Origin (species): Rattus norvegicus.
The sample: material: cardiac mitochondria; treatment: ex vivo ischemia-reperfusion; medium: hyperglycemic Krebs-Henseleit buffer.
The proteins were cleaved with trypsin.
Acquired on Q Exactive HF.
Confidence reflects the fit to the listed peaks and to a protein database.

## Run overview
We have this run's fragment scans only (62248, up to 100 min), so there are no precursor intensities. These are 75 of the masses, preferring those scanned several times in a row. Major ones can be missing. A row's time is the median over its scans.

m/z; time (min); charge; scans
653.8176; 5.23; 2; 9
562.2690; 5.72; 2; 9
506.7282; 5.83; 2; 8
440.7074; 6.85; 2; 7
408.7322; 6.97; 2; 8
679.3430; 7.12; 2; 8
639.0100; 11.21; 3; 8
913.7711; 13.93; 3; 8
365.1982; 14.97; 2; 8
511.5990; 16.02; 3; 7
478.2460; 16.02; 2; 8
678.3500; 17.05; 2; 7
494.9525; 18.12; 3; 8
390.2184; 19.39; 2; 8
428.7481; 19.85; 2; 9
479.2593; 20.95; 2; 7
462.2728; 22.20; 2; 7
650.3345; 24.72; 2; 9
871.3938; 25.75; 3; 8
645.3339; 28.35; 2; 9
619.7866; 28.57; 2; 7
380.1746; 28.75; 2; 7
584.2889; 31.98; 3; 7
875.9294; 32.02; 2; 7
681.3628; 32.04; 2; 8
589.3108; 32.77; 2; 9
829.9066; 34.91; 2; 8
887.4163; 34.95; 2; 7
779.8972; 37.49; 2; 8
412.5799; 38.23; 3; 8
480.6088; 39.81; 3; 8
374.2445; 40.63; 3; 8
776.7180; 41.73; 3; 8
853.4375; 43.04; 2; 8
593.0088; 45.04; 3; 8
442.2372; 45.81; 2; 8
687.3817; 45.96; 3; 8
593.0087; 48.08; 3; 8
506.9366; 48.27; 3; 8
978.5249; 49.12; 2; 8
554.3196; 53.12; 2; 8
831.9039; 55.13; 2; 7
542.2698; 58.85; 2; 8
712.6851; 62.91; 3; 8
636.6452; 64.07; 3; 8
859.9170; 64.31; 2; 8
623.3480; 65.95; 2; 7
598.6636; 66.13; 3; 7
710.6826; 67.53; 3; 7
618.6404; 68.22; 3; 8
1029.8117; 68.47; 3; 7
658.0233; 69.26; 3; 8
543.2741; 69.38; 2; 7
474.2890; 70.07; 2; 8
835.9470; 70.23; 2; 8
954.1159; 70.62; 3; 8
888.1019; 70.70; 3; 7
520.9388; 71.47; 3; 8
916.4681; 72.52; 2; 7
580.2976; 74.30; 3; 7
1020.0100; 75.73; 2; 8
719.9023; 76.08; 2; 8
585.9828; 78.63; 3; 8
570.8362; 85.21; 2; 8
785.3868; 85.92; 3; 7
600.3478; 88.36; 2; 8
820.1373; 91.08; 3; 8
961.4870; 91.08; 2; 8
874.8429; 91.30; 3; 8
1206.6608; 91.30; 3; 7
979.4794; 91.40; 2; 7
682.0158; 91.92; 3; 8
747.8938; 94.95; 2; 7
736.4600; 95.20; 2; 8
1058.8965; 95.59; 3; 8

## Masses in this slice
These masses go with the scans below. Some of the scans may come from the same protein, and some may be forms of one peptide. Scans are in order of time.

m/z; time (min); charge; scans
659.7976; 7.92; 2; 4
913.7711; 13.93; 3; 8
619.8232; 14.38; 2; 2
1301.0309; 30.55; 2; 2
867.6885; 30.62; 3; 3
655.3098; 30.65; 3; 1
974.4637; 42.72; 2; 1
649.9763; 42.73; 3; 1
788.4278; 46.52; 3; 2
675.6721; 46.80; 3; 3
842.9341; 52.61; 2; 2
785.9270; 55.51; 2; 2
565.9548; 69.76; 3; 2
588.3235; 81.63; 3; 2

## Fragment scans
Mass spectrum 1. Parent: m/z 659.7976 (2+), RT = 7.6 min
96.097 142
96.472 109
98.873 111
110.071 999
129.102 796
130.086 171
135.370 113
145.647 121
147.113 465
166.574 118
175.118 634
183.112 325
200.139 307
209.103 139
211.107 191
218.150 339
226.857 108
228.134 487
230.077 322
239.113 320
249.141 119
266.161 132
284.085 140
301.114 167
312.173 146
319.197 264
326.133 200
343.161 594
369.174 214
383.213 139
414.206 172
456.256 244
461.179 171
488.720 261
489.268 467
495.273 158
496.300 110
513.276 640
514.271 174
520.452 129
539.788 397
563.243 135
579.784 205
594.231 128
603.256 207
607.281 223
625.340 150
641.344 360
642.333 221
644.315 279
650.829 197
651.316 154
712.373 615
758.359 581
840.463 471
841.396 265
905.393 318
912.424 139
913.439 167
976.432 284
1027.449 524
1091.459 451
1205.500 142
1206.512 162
Matches:
1. INDAM(+15.99)NMGHTAK (0.99)
Protein: Ubiquinone biosynthesis protein COQ9, mitochondrial (Coq9, Q68FT1)
Explained peaks: immonium H = 110.071, y1-H2O = 129.102, y1-NH3 = 130.086, y1 = 147.113, a2 = 200.139, b2-NH3 = 211.107, y2 = 218.150, b2 = 228.134, int ND = 230.077, int HT = 239.113, int NDA = 301.114, y3 = 319.197, b3-NH3 = 326.133, b3 = 343.161, y4 = 456.256, y9²⁺ = 488.720, y5 = 513.276, y11²⁺ = 603.256, y6 = 644.315, y7 = 758.359, y8-CH4SO = 841.396, y8 = 905.393, y9 = 976.432, y10 = 1091.459, y11 = 1205.500, y11 iso1 = 1206.512

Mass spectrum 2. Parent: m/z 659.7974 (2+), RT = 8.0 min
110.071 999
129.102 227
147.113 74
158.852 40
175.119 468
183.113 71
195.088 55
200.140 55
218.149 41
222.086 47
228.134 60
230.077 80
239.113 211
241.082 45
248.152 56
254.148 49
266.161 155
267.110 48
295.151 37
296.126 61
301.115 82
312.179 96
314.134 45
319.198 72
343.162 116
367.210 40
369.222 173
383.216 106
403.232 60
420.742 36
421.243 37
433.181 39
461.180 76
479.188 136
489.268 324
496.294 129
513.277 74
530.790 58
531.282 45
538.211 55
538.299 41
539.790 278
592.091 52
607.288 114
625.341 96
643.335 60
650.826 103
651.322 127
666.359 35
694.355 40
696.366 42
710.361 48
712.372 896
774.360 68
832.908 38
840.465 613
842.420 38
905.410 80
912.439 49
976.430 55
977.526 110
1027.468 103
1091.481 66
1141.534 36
The same precursor as scan 1 and at about the same time. A modification may sit on another residue here, which would move the fragments between the two sites. Recurring here: that scan's b3, y1, y2, y3, y5, y8, y9 and y10.
Matches:
1. INDAMNM(+15.99)GHTAK (0.95)
2. INDAM(+15.99)NMGHTAK (0.05)
The fragments leave the site open.
Protein: Ubiquinone biosynthesis protein COQ9, mitochondrial (Coq9, Q68FT1)
Explained peaks, taking the likeliest candidate: immonium H = 110.071, y1-H2O = 129.102, y1 = 147.113, a2 = 200.140, y2 = 218.149, b2 = 228.134, int NDA = 301.115, y3 = 319.198, b3 = 343.162, y5 = 513.277, y7-CH4SO = 710.361, y7 = 774.360, y8 = 905.410, y9-CH4SO = 912.439, y9 = 976.430, y10-CH4SO = 1027.468, y10 = 1091.481

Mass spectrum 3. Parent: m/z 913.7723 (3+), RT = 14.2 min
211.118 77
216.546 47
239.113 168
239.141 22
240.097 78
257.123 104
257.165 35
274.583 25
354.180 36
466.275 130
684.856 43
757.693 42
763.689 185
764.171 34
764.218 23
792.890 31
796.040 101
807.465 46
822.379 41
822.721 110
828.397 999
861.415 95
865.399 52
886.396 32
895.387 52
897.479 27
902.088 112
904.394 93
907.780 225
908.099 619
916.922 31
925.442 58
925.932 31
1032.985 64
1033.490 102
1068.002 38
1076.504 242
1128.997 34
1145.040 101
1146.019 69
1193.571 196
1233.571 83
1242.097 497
Matches:
1. QQPPHSSQQHSETQGPEFSRPPPR (0.90)
Protein: Ubiquinone biosynthesis protein COQ9, mitochondrial (Coq9, Q68FT1)
Explained peaks: b2-H2O = 239.113, b2-NH3 = 240.097, b2 = 257.123, b3 = 354.180, y4 = 466.275, y12²⁺ = 684.856, y14²⁺ = 792.890, y21³⁺ = 796.040, y22³⁺ = 828.397, y15²⁺ = 861.415, precursor-H2O³⁺ = 907.780, precursor-NH3³⁺ = 908.099, y16-NH3²⁺ = 916.922, y16²⁺ = 925.442, y18²⁺ = 1032.985, y18²⁺ iso1 = 1033.490, y19-NH3²⁺ = 1068.002, y19²⁺ = 1076.504, b20-NH3²⁺ = 1128.997, y20²⁺ = 1145.040, y21²⁺ = 1193.571, y22-NH3²⁺ = 1233.571, y22²⁺ = 1242.097

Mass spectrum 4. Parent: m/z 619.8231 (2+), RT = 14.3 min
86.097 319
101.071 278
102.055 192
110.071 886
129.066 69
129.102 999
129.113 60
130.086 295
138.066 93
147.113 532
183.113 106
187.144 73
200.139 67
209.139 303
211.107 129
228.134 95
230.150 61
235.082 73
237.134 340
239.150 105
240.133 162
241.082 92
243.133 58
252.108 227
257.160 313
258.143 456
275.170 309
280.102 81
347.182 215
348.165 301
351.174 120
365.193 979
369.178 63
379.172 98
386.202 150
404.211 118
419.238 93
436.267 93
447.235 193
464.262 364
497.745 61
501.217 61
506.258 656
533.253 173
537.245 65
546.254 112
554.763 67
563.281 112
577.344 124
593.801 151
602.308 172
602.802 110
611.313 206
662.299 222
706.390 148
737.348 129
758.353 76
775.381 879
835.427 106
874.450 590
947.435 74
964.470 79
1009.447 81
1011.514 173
Matches:
1. LNHVLEEEQK (0.99)
Protein: Ubiquinone biosynthesis protein COQ9, mitochondrial (Coq9, Q68FT1)
Explained peaks: immonium L/I = 86.097, immonium Q = 101.071, immonium E = 102.055, immonium H = 110.071, y1-H2O = 129.102, y1-NH3 = 130.086, y1 = 147.113, a2 = 200.139, int HV-CO = 209.139, b2-NH3 = 211.107, b2 = 228.134, int HV = 237.134, int LE = 243.133, int NH = 252.108, y2-H2O = 257.160, y2-NH3 = 258.143, y2 = 275.170, b3-H2O = 347.182, b3-NH3 = 348.165, int NHV = 351.174, b3 = 365.193, y3-H2O = 386.202, y3 = 404.211, a4 = 436.267, b4-NH3 = 447.235, b4 = 464.262, y8-NH3²⁺ = 497.745, int LEEE = 501.217, y8²⁺ = 506.258, y4 = 533.253, y9-NH3²⁺ = 554.763, y9²⁺ = 563.281, b5 = 577.344, precursor-NH3²⁺ = 611.313, y5 = 662.299, b6 = 706.390, y6-NH3 = 758.353, y6 = 775.381, b7 = 835.427, y7 = 874.450, b8-NH3 = 947.435, b8 = 964.470, y8 = 1011.514

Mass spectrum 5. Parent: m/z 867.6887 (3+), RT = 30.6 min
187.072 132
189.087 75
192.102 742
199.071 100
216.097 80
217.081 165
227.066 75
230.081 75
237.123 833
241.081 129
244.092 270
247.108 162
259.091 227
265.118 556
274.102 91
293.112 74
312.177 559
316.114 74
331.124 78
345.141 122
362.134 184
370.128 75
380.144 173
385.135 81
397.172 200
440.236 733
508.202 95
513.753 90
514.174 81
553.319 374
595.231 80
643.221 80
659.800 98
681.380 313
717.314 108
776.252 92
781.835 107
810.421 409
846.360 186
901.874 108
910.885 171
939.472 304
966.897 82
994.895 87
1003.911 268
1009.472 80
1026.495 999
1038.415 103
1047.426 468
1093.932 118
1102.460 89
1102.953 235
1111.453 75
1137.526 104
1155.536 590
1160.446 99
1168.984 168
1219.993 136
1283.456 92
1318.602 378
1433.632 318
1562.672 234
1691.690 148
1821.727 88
Matches:
1. YTDQSGEEEEDYESEEQIQHR (0.99)
Protein: Ubiquinone biosynthesis protein COQ9, mitochondrial (Coq9, Q68FT1)
Explained peaks: int GE = 187.072, int TD-CO = 189.087, int TD-H2O = 199.071, int QS = 216.097, int TD = 217.081, a2 = 237.123, int EE-H2O = 241.081, int DQ = 244.092, b2-H2O = 247.108, int EE = 259.091, b2 = 265.118, int SGE = 274.102, int YE = 293.112, y2 = 312.177, int GEE = 316.114, int DQS = 331.124, int TDQ = 345.141, b3-H2O = 362.134, b3 = 380.144, y3 = 440.236, b4 = 508.202, y8²⁺ = 513.753, y4 = 553.319, b5 = 595.231, y10²⁺ = 659.800, y5 = 681.380, y11²⁺ = 717.314, y12²⁺ = 781.835, y6 = 810.421, y13²⁺ = 846.360, y14-H2O²⁺ = 901.874, y14²⁺ = 910.885, y7 = 939.472, y15-NH3²⁺ = 966.897, y16-H2O²⁺ = 994.895, y16²⁺ = 1003.911, y8-NH3 = 1009.472, y8 = 1026.495, y17-H2O²⁺ = 1038.415, y17²⁺ = 1047.426, y18-H2O²⁺ = 1102.460, y18-NH3²⁺ = 1102.953, y18²⁺ = 1111.453, y9-H2O = 1137.526, y9 = 1155.536, y19-NH3²⁺ = 1160.446, y19²⁺ = 1168.984, b11 = 1283.456, y10 = 1318.602, y11 = 1433.632, y12 = 1562.672, y13 = 1691.690

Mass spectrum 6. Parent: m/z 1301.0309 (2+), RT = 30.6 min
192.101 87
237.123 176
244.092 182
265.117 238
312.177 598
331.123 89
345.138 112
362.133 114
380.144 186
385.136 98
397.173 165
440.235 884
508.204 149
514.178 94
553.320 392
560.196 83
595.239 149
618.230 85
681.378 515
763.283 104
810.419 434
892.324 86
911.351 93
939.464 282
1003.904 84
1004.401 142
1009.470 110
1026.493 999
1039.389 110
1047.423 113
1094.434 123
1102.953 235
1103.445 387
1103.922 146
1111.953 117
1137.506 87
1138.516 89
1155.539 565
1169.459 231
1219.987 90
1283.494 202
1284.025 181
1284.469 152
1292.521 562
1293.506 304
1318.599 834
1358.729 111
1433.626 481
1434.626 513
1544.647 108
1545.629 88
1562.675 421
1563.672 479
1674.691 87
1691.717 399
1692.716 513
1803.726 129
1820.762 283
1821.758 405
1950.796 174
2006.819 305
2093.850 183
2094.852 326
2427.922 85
The same neutral mass as scan 5, in a different charge state and at about the same time. Shared peaks include scan 5's y8, y9, y10, y11, y12, y13, y16²⁺ and y17²⁺.
Matches:
1. YTDQSGEEEEDYESEEQIQHR (0.99)
Protein: Ubiquinone biosynthesis protein COQ9, mitochondrial (Coq9, Q68FT1)
Explained peaks: a2 = 237.123, int DQ = 244.092, b2 = 265.117, y2 = 312.177, int DQS = 331.123, int TDQ = 345.138, b3-H2O = 362.133, b3 = 380.144, y3 = 440.235, b4 = 508.204, y4 = 553.320, b5 = 595.239, y5 = 681.378, b7-H2O = 763.283, y6 = 810.419, b8-H2O = 892.324, y7 = 939.464, y16²⁺ = 1003.904, y16²⁺ iso1 = 1004.401, y8-NH3 = 1009.470, y8 = 1026.493, b9 = 1039.389, y17²⁺ = 1047.423, y18-NH3²⁺ = 1102.953, y9-NH3 = 1138.516, y9 = 1155.539, precursor-NH3²⁺ = 1292.521, y10 = 1318.599, y11 = 1433.626, y11 iso1 = 1434.626, y12-H2O = 1544.647, y12-NH3 = 1545.629, y12 = 1562.675, y12 iso1 = 1563.672, y13-NH3 = 1674.691, y13 = 1691.717, y13 iso1 = 1692.716, y14-NH3 = 1803.726, y14 = 1820.762, y14 iso1 = 1821.758, y16 = 2006.819, y17 = 2093.850, y17 iso1 = 2094.852

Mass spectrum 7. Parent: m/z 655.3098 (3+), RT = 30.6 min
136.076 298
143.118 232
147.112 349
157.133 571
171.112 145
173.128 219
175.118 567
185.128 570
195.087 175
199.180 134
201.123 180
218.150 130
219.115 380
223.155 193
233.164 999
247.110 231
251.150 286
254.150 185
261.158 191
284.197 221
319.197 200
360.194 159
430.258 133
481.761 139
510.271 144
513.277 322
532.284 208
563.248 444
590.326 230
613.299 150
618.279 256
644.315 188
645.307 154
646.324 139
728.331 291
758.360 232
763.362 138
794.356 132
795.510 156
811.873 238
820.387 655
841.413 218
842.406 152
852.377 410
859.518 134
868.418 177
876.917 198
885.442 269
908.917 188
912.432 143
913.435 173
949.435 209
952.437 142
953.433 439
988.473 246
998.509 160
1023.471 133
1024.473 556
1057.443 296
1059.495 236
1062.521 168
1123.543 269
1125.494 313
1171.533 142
Relative to scan 1, this peptide measures about 645.33 Da heavier. Recurring here: that scan's y1, y2, y3, y5, y6 and y7. Shifted by that mass: scan 1's b3 to 988.473 (b8 here).
Matches:
1. FLDNRINDAM(+15.99)NMGHTAK (0.99)
Protein: Ubiquinone biosynthesis protein COQ9, mitochondrial (Coq9, Q68FT1)
Explained peaks: y1 = 147.112, y2-NH3 = 201.123, y2 = 218.150, a2 = 233.164, b2 = 261.158, y3 = 319.197, y5 = 513.277, y6 = 644.315, b5 = 646.324, y7 = 758.360, y15²⁺ = 852.377, y16-CH4SO²⁺ = 876.917, y16²⁺ = 908.917, y9-CH4SO = 912.432, b8 = 988.473

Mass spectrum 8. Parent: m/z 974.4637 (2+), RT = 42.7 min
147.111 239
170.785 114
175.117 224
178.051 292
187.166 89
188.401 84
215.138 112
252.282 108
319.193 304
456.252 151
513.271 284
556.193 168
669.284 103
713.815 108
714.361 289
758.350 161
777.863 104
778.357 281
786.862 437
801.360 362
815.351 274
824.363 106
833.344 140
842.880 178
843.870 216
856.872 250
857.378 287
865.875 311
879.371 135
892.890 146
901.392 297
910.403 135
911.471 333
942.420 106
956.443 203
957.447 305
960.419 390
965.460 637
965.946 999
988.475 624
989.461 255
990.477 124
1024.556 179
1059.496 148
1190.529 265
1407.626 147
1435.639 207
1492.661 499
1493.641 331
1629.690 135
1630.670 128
Against scan 7, this peptide measures about 15.99 Da lighter. Shared peaks include that scan's b8, y1, y3, y5 and y7.
Matches:
1. FLDNRINDAMNMGHTAK (0.99)
Protein: Ubiquinone biosynthesis protein COQ9, mitochondrial (Coq9, Q68FT1)
Explained peaks: y1 = 147.111, y3 = 319.193, y4 = 456.252, y5 = 513.271, y7 = 758.350, y14-H2O²⁺ = 777.863, y14-NH3²⁺ = 778.357, y14²⁺ = 786.862, b14²⁺ = 815.351, b15-H2O²⁺ = 856.872, b15-NH3²⁺ = 857.378, b15²⁺ = 865.875, b16-NH3²⁺ = 892.890, b16²⁺ = 901.392, y9-H2O = 942.420, y9 = 960.419, precursor-H2O²⁺ = 965.460, precursor-NH3²⁺ = 965.946, b8 = 988.475, b9 = 1059.496, b10 = 1190.529, a12 = 1407.626, b12 = 1435.639, b13 = 1492.661, b14 = 1629.690

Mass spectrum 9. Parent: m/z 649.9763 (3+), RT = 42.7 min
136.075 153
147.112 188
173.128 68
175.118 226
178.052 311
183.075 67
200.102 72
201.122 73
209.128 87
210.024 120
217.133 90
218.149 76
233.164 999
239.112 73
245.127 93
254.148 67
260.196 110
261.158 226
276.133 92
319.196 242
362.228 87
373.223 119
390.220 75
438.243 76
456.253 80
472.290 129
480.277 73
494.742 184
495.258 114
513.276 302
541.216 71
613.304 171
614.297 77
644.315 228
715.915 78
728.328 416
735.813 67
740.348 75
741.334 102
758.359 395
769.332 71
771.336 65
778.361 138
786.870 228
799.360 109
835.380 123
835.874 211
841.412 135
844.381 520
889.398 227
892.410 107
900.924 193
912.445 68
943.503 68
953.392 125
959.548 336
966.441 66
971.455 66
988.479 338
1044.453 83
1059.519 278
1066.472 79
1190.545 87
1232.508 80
Same neutral mass as scan 8, in a different charge state and at about the same time. Recurring here: scan 8's b8, b9, y1, y3, y4, y5, y7 and y14²⁺.
Matches:
1. FLDNRINDAMNMGHTAK (0.99)
Protein: Ubiquinone biosynthesis protein COQ9, mitochondrial (Coq9, Q68FT1)
Explained peaks: y1 = 147.112, y2-NH3 = 201.122, y2 = 218.149, a2 = 233.164, int HT = 239.112, b2 = 261.158, y3 = 319.196, y4-H2O = 438.243, y4 = 456.253, b8²⁺ = 494.742, y5 = 513.276, y6 = 644.315, y7-H2O = 740.348, y7-NH3 = 741.334, y7 = 758.359, y14-NH3²⁺ = 778.361, y14²⁺ = 786.870, y15-H2O²⁺ = 835.380, y15-NH3²⁺ = 835.874, y15²⁺ = 844.381, y8 = 889.398, y16²⁺ = 900.924, b8-NH3 = 971.455, b8 = 988.479, b9 = 1059.519

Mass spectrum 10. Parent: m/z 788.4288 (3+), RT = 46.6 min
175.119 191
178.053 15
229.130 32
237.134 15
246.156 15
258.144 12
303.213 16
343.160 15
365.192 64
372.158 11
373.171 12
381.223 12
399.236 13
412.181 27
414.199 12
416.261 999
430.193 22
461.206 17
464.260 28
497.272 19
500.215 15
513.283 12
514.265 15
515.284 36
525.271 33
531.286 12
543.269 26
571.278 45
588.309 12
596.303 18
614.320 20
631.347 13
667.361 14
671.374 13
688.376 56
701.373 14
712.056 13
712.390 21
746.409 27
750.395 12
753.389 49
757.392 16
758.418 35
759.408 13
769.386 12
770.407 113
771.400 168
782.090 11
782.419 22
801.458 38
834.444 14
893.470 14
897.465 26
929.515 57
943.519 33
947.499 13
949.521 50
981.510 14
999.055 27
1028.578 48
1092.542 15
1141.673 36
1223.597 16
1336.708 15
Matches:
1. LNHVLEEEQKLVQLGQAEKR picked at isotope +2 (0.90)
Protein: Ubiquinone biosynthesis protein COQ9, mitochondrial (Coq9, Q68FT1)
Explained peaks: y1 = 175.119, y2 = 303.213, b3 = 365.192, b4 = 464.260, y5-NH3 = 614.320, y5 = 631.347, b11²⁺ = 667.361, y6 = 688.376, y18³⁺ = 712.056, y18³⁺ iso1 = 712.390, precursor-NH3³⁺ = 782.090, precursor-NH3³⁺ iso1 = 782.419, y7 = 801.458, y8 = 929.515, y16²⁺ = 949.521, y17²⁺ = 999.055, y9 = 1028.578, b9 = 1092.542, y10 = 1141.673

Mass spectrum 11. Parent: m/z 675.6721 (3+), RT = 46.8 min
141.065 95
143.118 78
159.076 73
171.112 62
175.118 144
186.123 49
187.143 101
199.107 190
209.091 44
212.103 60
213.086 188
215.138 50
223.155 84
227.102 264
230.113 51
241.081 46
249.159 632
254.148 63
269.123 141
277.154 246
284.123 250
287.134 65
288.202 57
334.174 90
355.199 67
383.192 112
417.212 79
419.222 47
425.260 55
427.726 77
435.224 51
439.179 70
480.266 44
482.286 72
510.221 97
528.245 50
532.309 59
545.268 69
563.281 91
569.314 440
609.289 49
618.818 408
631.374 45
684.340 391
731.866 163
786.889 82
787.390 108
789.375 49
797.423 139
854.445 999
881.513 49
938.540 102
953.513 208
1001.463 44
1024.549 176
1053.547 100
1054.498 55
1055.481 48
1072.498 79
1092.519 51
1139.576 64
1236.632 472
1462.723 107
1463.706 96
Matches:
1. YLGTQPEPDAVGLDSGHIR (0.99)
Protein: Thiosulfate sulfurtransferase (Tst, P24329)
Explained peaks: int GT-H2O = 141.065, int LG-CO = 143.118, int GT = 159.076, int LG = 171.112, y1 = 175.118, int PE-CO = 199.107, int PE-H2O = 209.091, int TQ-H2O = 212.103, int PD = 213.086, int PE = 227.102, int TQ = 230.113, a2 = 249.159, int GTQ-H2O = 269.123, b2 = 277.154, int PDA = 284.123, int GTQ = 287.134, y2 = 288.202, b3 = 334.174, int PDAV = 383.192, b4-H2O = 417.212, y3 = 425.260, y8²⁺ = 427.726, b4 = 435.224, int PEPD = 439.179, y4 = 482.286, int PEPDA = 510.221, b5-H2O = 545.268, b5 = 563.281, y5 = 569.314, int PEPDAV = 609.289, y12²⁺ = 618.818, y6 = 684.340, y14²⁺ = 731.866, y15-H2O²⁺ = 786.889, y15-H2O²⁺ iso1 = 787.390, b7 = 789.375, y7 = 797.423, y8 = 854.445, y9 = 953.513, b9 = 1001.463, y10 = 1024.549, b10 = 1072.498, y11 = 1139.576, y12 = 1236.632, y14 = 1462.723

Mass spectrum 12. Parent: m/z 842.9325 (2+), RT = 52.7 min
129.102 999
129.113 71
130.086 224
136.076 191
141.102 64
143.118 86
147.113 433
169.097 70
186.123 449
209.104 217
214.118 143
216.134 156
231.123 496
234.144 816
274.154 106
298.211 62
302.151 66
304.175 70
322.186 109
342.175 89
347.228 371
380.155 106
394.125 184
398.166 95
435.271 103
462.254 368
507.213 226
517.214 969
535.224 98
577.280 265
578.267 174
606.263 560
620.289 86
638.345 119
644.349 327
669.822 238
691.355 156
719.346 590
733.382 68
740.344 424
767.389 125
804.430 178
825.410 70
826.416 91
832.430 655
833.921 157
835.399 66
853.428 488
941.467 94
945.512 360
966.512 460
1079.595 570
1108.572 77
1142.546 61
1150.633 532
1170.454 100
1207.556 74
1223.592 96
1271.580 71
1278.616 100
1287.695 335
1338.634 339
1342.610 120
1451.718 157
Matches:
1. GLEWIANIYYDLSK (0.65)
Protein: Ig-like domain-containing protein (ENSRNOG00000067259, A0A8I6AHR8), if the peptide is right
Explained peaks: y1-H2O = 129.102, y1-NH3 = 130.086, immonium Y = 136.076, a2 = 143.118, y1 = 147.113, y2-H2O = 216.134, y2 = 234.144, y3 = 347.228, y4 = 462.254, precursor-H2O²⁺ = 833.921, b11 = 1338.634, b12 = 1451.718
Probably mixed in: NVQAEEM(+15.99)VEFSSGLK, charge 2, m/z 842.40; its peaks: b2 = 214.118, b3 = 342.175, y6 = 638.345, y7 = 767.389, y11 = 1271.580, y12 = 1342.610

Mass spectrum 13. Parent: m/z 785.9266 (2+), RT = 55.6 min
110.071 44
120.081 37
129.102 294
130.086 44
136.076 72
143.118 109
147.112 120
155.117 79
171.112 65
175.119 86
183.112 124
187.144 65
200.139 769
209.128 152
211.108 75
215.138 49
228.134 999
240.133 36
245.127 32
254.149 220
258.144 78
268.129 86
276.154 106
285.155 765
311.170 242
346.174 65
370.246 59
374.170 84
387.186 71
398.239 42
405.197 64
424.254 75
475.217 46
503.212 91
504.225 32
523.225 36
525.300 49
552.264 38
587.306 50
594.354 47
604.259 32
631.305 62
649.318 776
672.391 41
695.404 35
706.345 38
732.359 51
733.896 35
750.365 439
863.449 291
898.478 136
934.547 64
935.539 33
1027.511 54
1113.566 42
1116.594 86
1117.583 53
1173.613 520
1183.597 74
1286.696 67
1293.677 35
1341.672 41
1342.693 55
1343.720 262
Matches:
1. KVDLSQPLIATC(+125.05)R picked at isotope +2 (0.65)
Protein: Thiosulfate sulfurtransferase (Tst, P24329), if the peptide is right
Explained peaks: y1 = 175.119, y3 = 504.225, b5-H2O = 525.300, y7 = 898.478, y9 = 1113.566, y11 = 1341.672

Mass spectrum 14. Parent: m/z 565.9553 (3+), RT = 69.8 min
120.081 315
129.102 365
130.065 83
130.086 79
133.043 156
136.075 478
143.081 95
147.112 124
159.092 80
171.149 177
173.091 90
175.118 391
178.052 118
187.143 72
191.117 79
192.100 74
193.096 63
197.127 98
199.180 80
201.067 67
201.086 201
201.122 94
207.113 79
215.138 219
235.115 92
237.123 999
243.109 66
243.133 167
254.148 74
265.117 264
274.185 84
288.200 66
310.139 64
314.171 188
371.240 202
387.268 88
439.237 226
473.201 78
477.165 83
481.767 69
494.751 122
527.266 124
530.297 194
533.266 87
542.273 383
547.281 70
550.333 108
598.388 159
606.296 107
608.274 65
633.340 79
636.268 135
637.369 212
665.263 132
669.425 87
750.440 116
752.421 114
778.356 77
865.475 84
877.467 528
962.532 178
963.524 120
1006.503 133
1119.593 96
Matches: unidentified

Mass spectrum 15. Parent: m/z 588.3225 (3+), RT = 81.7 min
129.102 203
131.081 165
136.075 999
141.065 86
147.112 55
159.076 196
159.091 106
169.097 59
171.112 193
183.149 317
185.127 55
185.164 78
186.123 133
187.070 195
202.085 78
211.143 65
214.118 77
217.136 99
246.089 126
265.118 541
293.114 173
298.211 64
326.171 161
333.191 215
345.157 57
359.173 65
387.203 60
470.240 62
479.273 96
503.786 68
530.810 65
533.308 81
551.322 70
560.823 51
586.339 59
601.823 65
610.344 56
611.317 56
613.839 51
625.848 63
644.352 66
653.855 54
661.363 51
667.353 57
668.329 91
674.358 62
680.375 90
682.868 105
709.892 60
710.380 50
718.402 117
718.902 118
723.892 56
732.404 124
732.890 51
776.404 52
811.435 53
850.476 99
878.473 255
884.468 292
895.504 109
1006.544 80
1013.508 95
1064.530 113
Matches: none found

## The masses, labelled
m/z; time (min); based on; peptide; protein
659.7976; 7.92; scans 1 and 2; INDAM(+15.99)NMGHTAK; Coq9
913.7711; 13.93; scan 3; QQPPHSSQQHSETQGPEFSRPPPR; Coq9
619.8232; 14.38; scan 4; LNHVLEEEQK; Coq9
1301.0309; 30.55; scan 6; YTDQSGEEEEDYESEEQIQHR; Coq9
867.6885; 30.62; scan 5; YTDQSGEEEEDYESEEQIQHR; Coq9
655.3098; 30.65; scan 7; FLDNRINDAM(+15.99)NMGHTAK; Coq9
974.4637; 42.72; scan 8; FLDNRINDAMNMGHTAK; Coq9
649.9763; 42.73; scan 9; FLDNRINDAMNMGHTAK; Coq9
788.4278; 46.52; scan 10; LNHVLEEEQKLVQLGQAEKR picked at isotope +2; Coq9
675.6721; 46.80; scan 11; YLGTQPEPDAVGLDSGHIR; Tst
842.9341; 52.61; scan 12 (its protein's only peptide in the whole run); GLEWIANIYYDLSK (uncertain); Ig-like domain-containing protein (A0A8I6AHR8), if the peptide is right (rests on one peptide)
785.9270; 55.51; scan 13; KVDLSQPLIATC(+125.05)R picked at isotope +2 (uncertain); Tst, if the peptide is right
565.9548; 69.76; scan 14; unassigned; -
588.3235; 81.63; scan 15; unassigned; -

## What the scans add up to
- Scans 1, 2, 3, 4, 5, 6, 7, 8, 9 and 10: 6 peptides of Ubiquinone biosynthesis protein COQ9, mitochondrial (Coq9, Q68FT1). These scans cover residues 52-96, 151-170 and 266-282 of its 312 residues.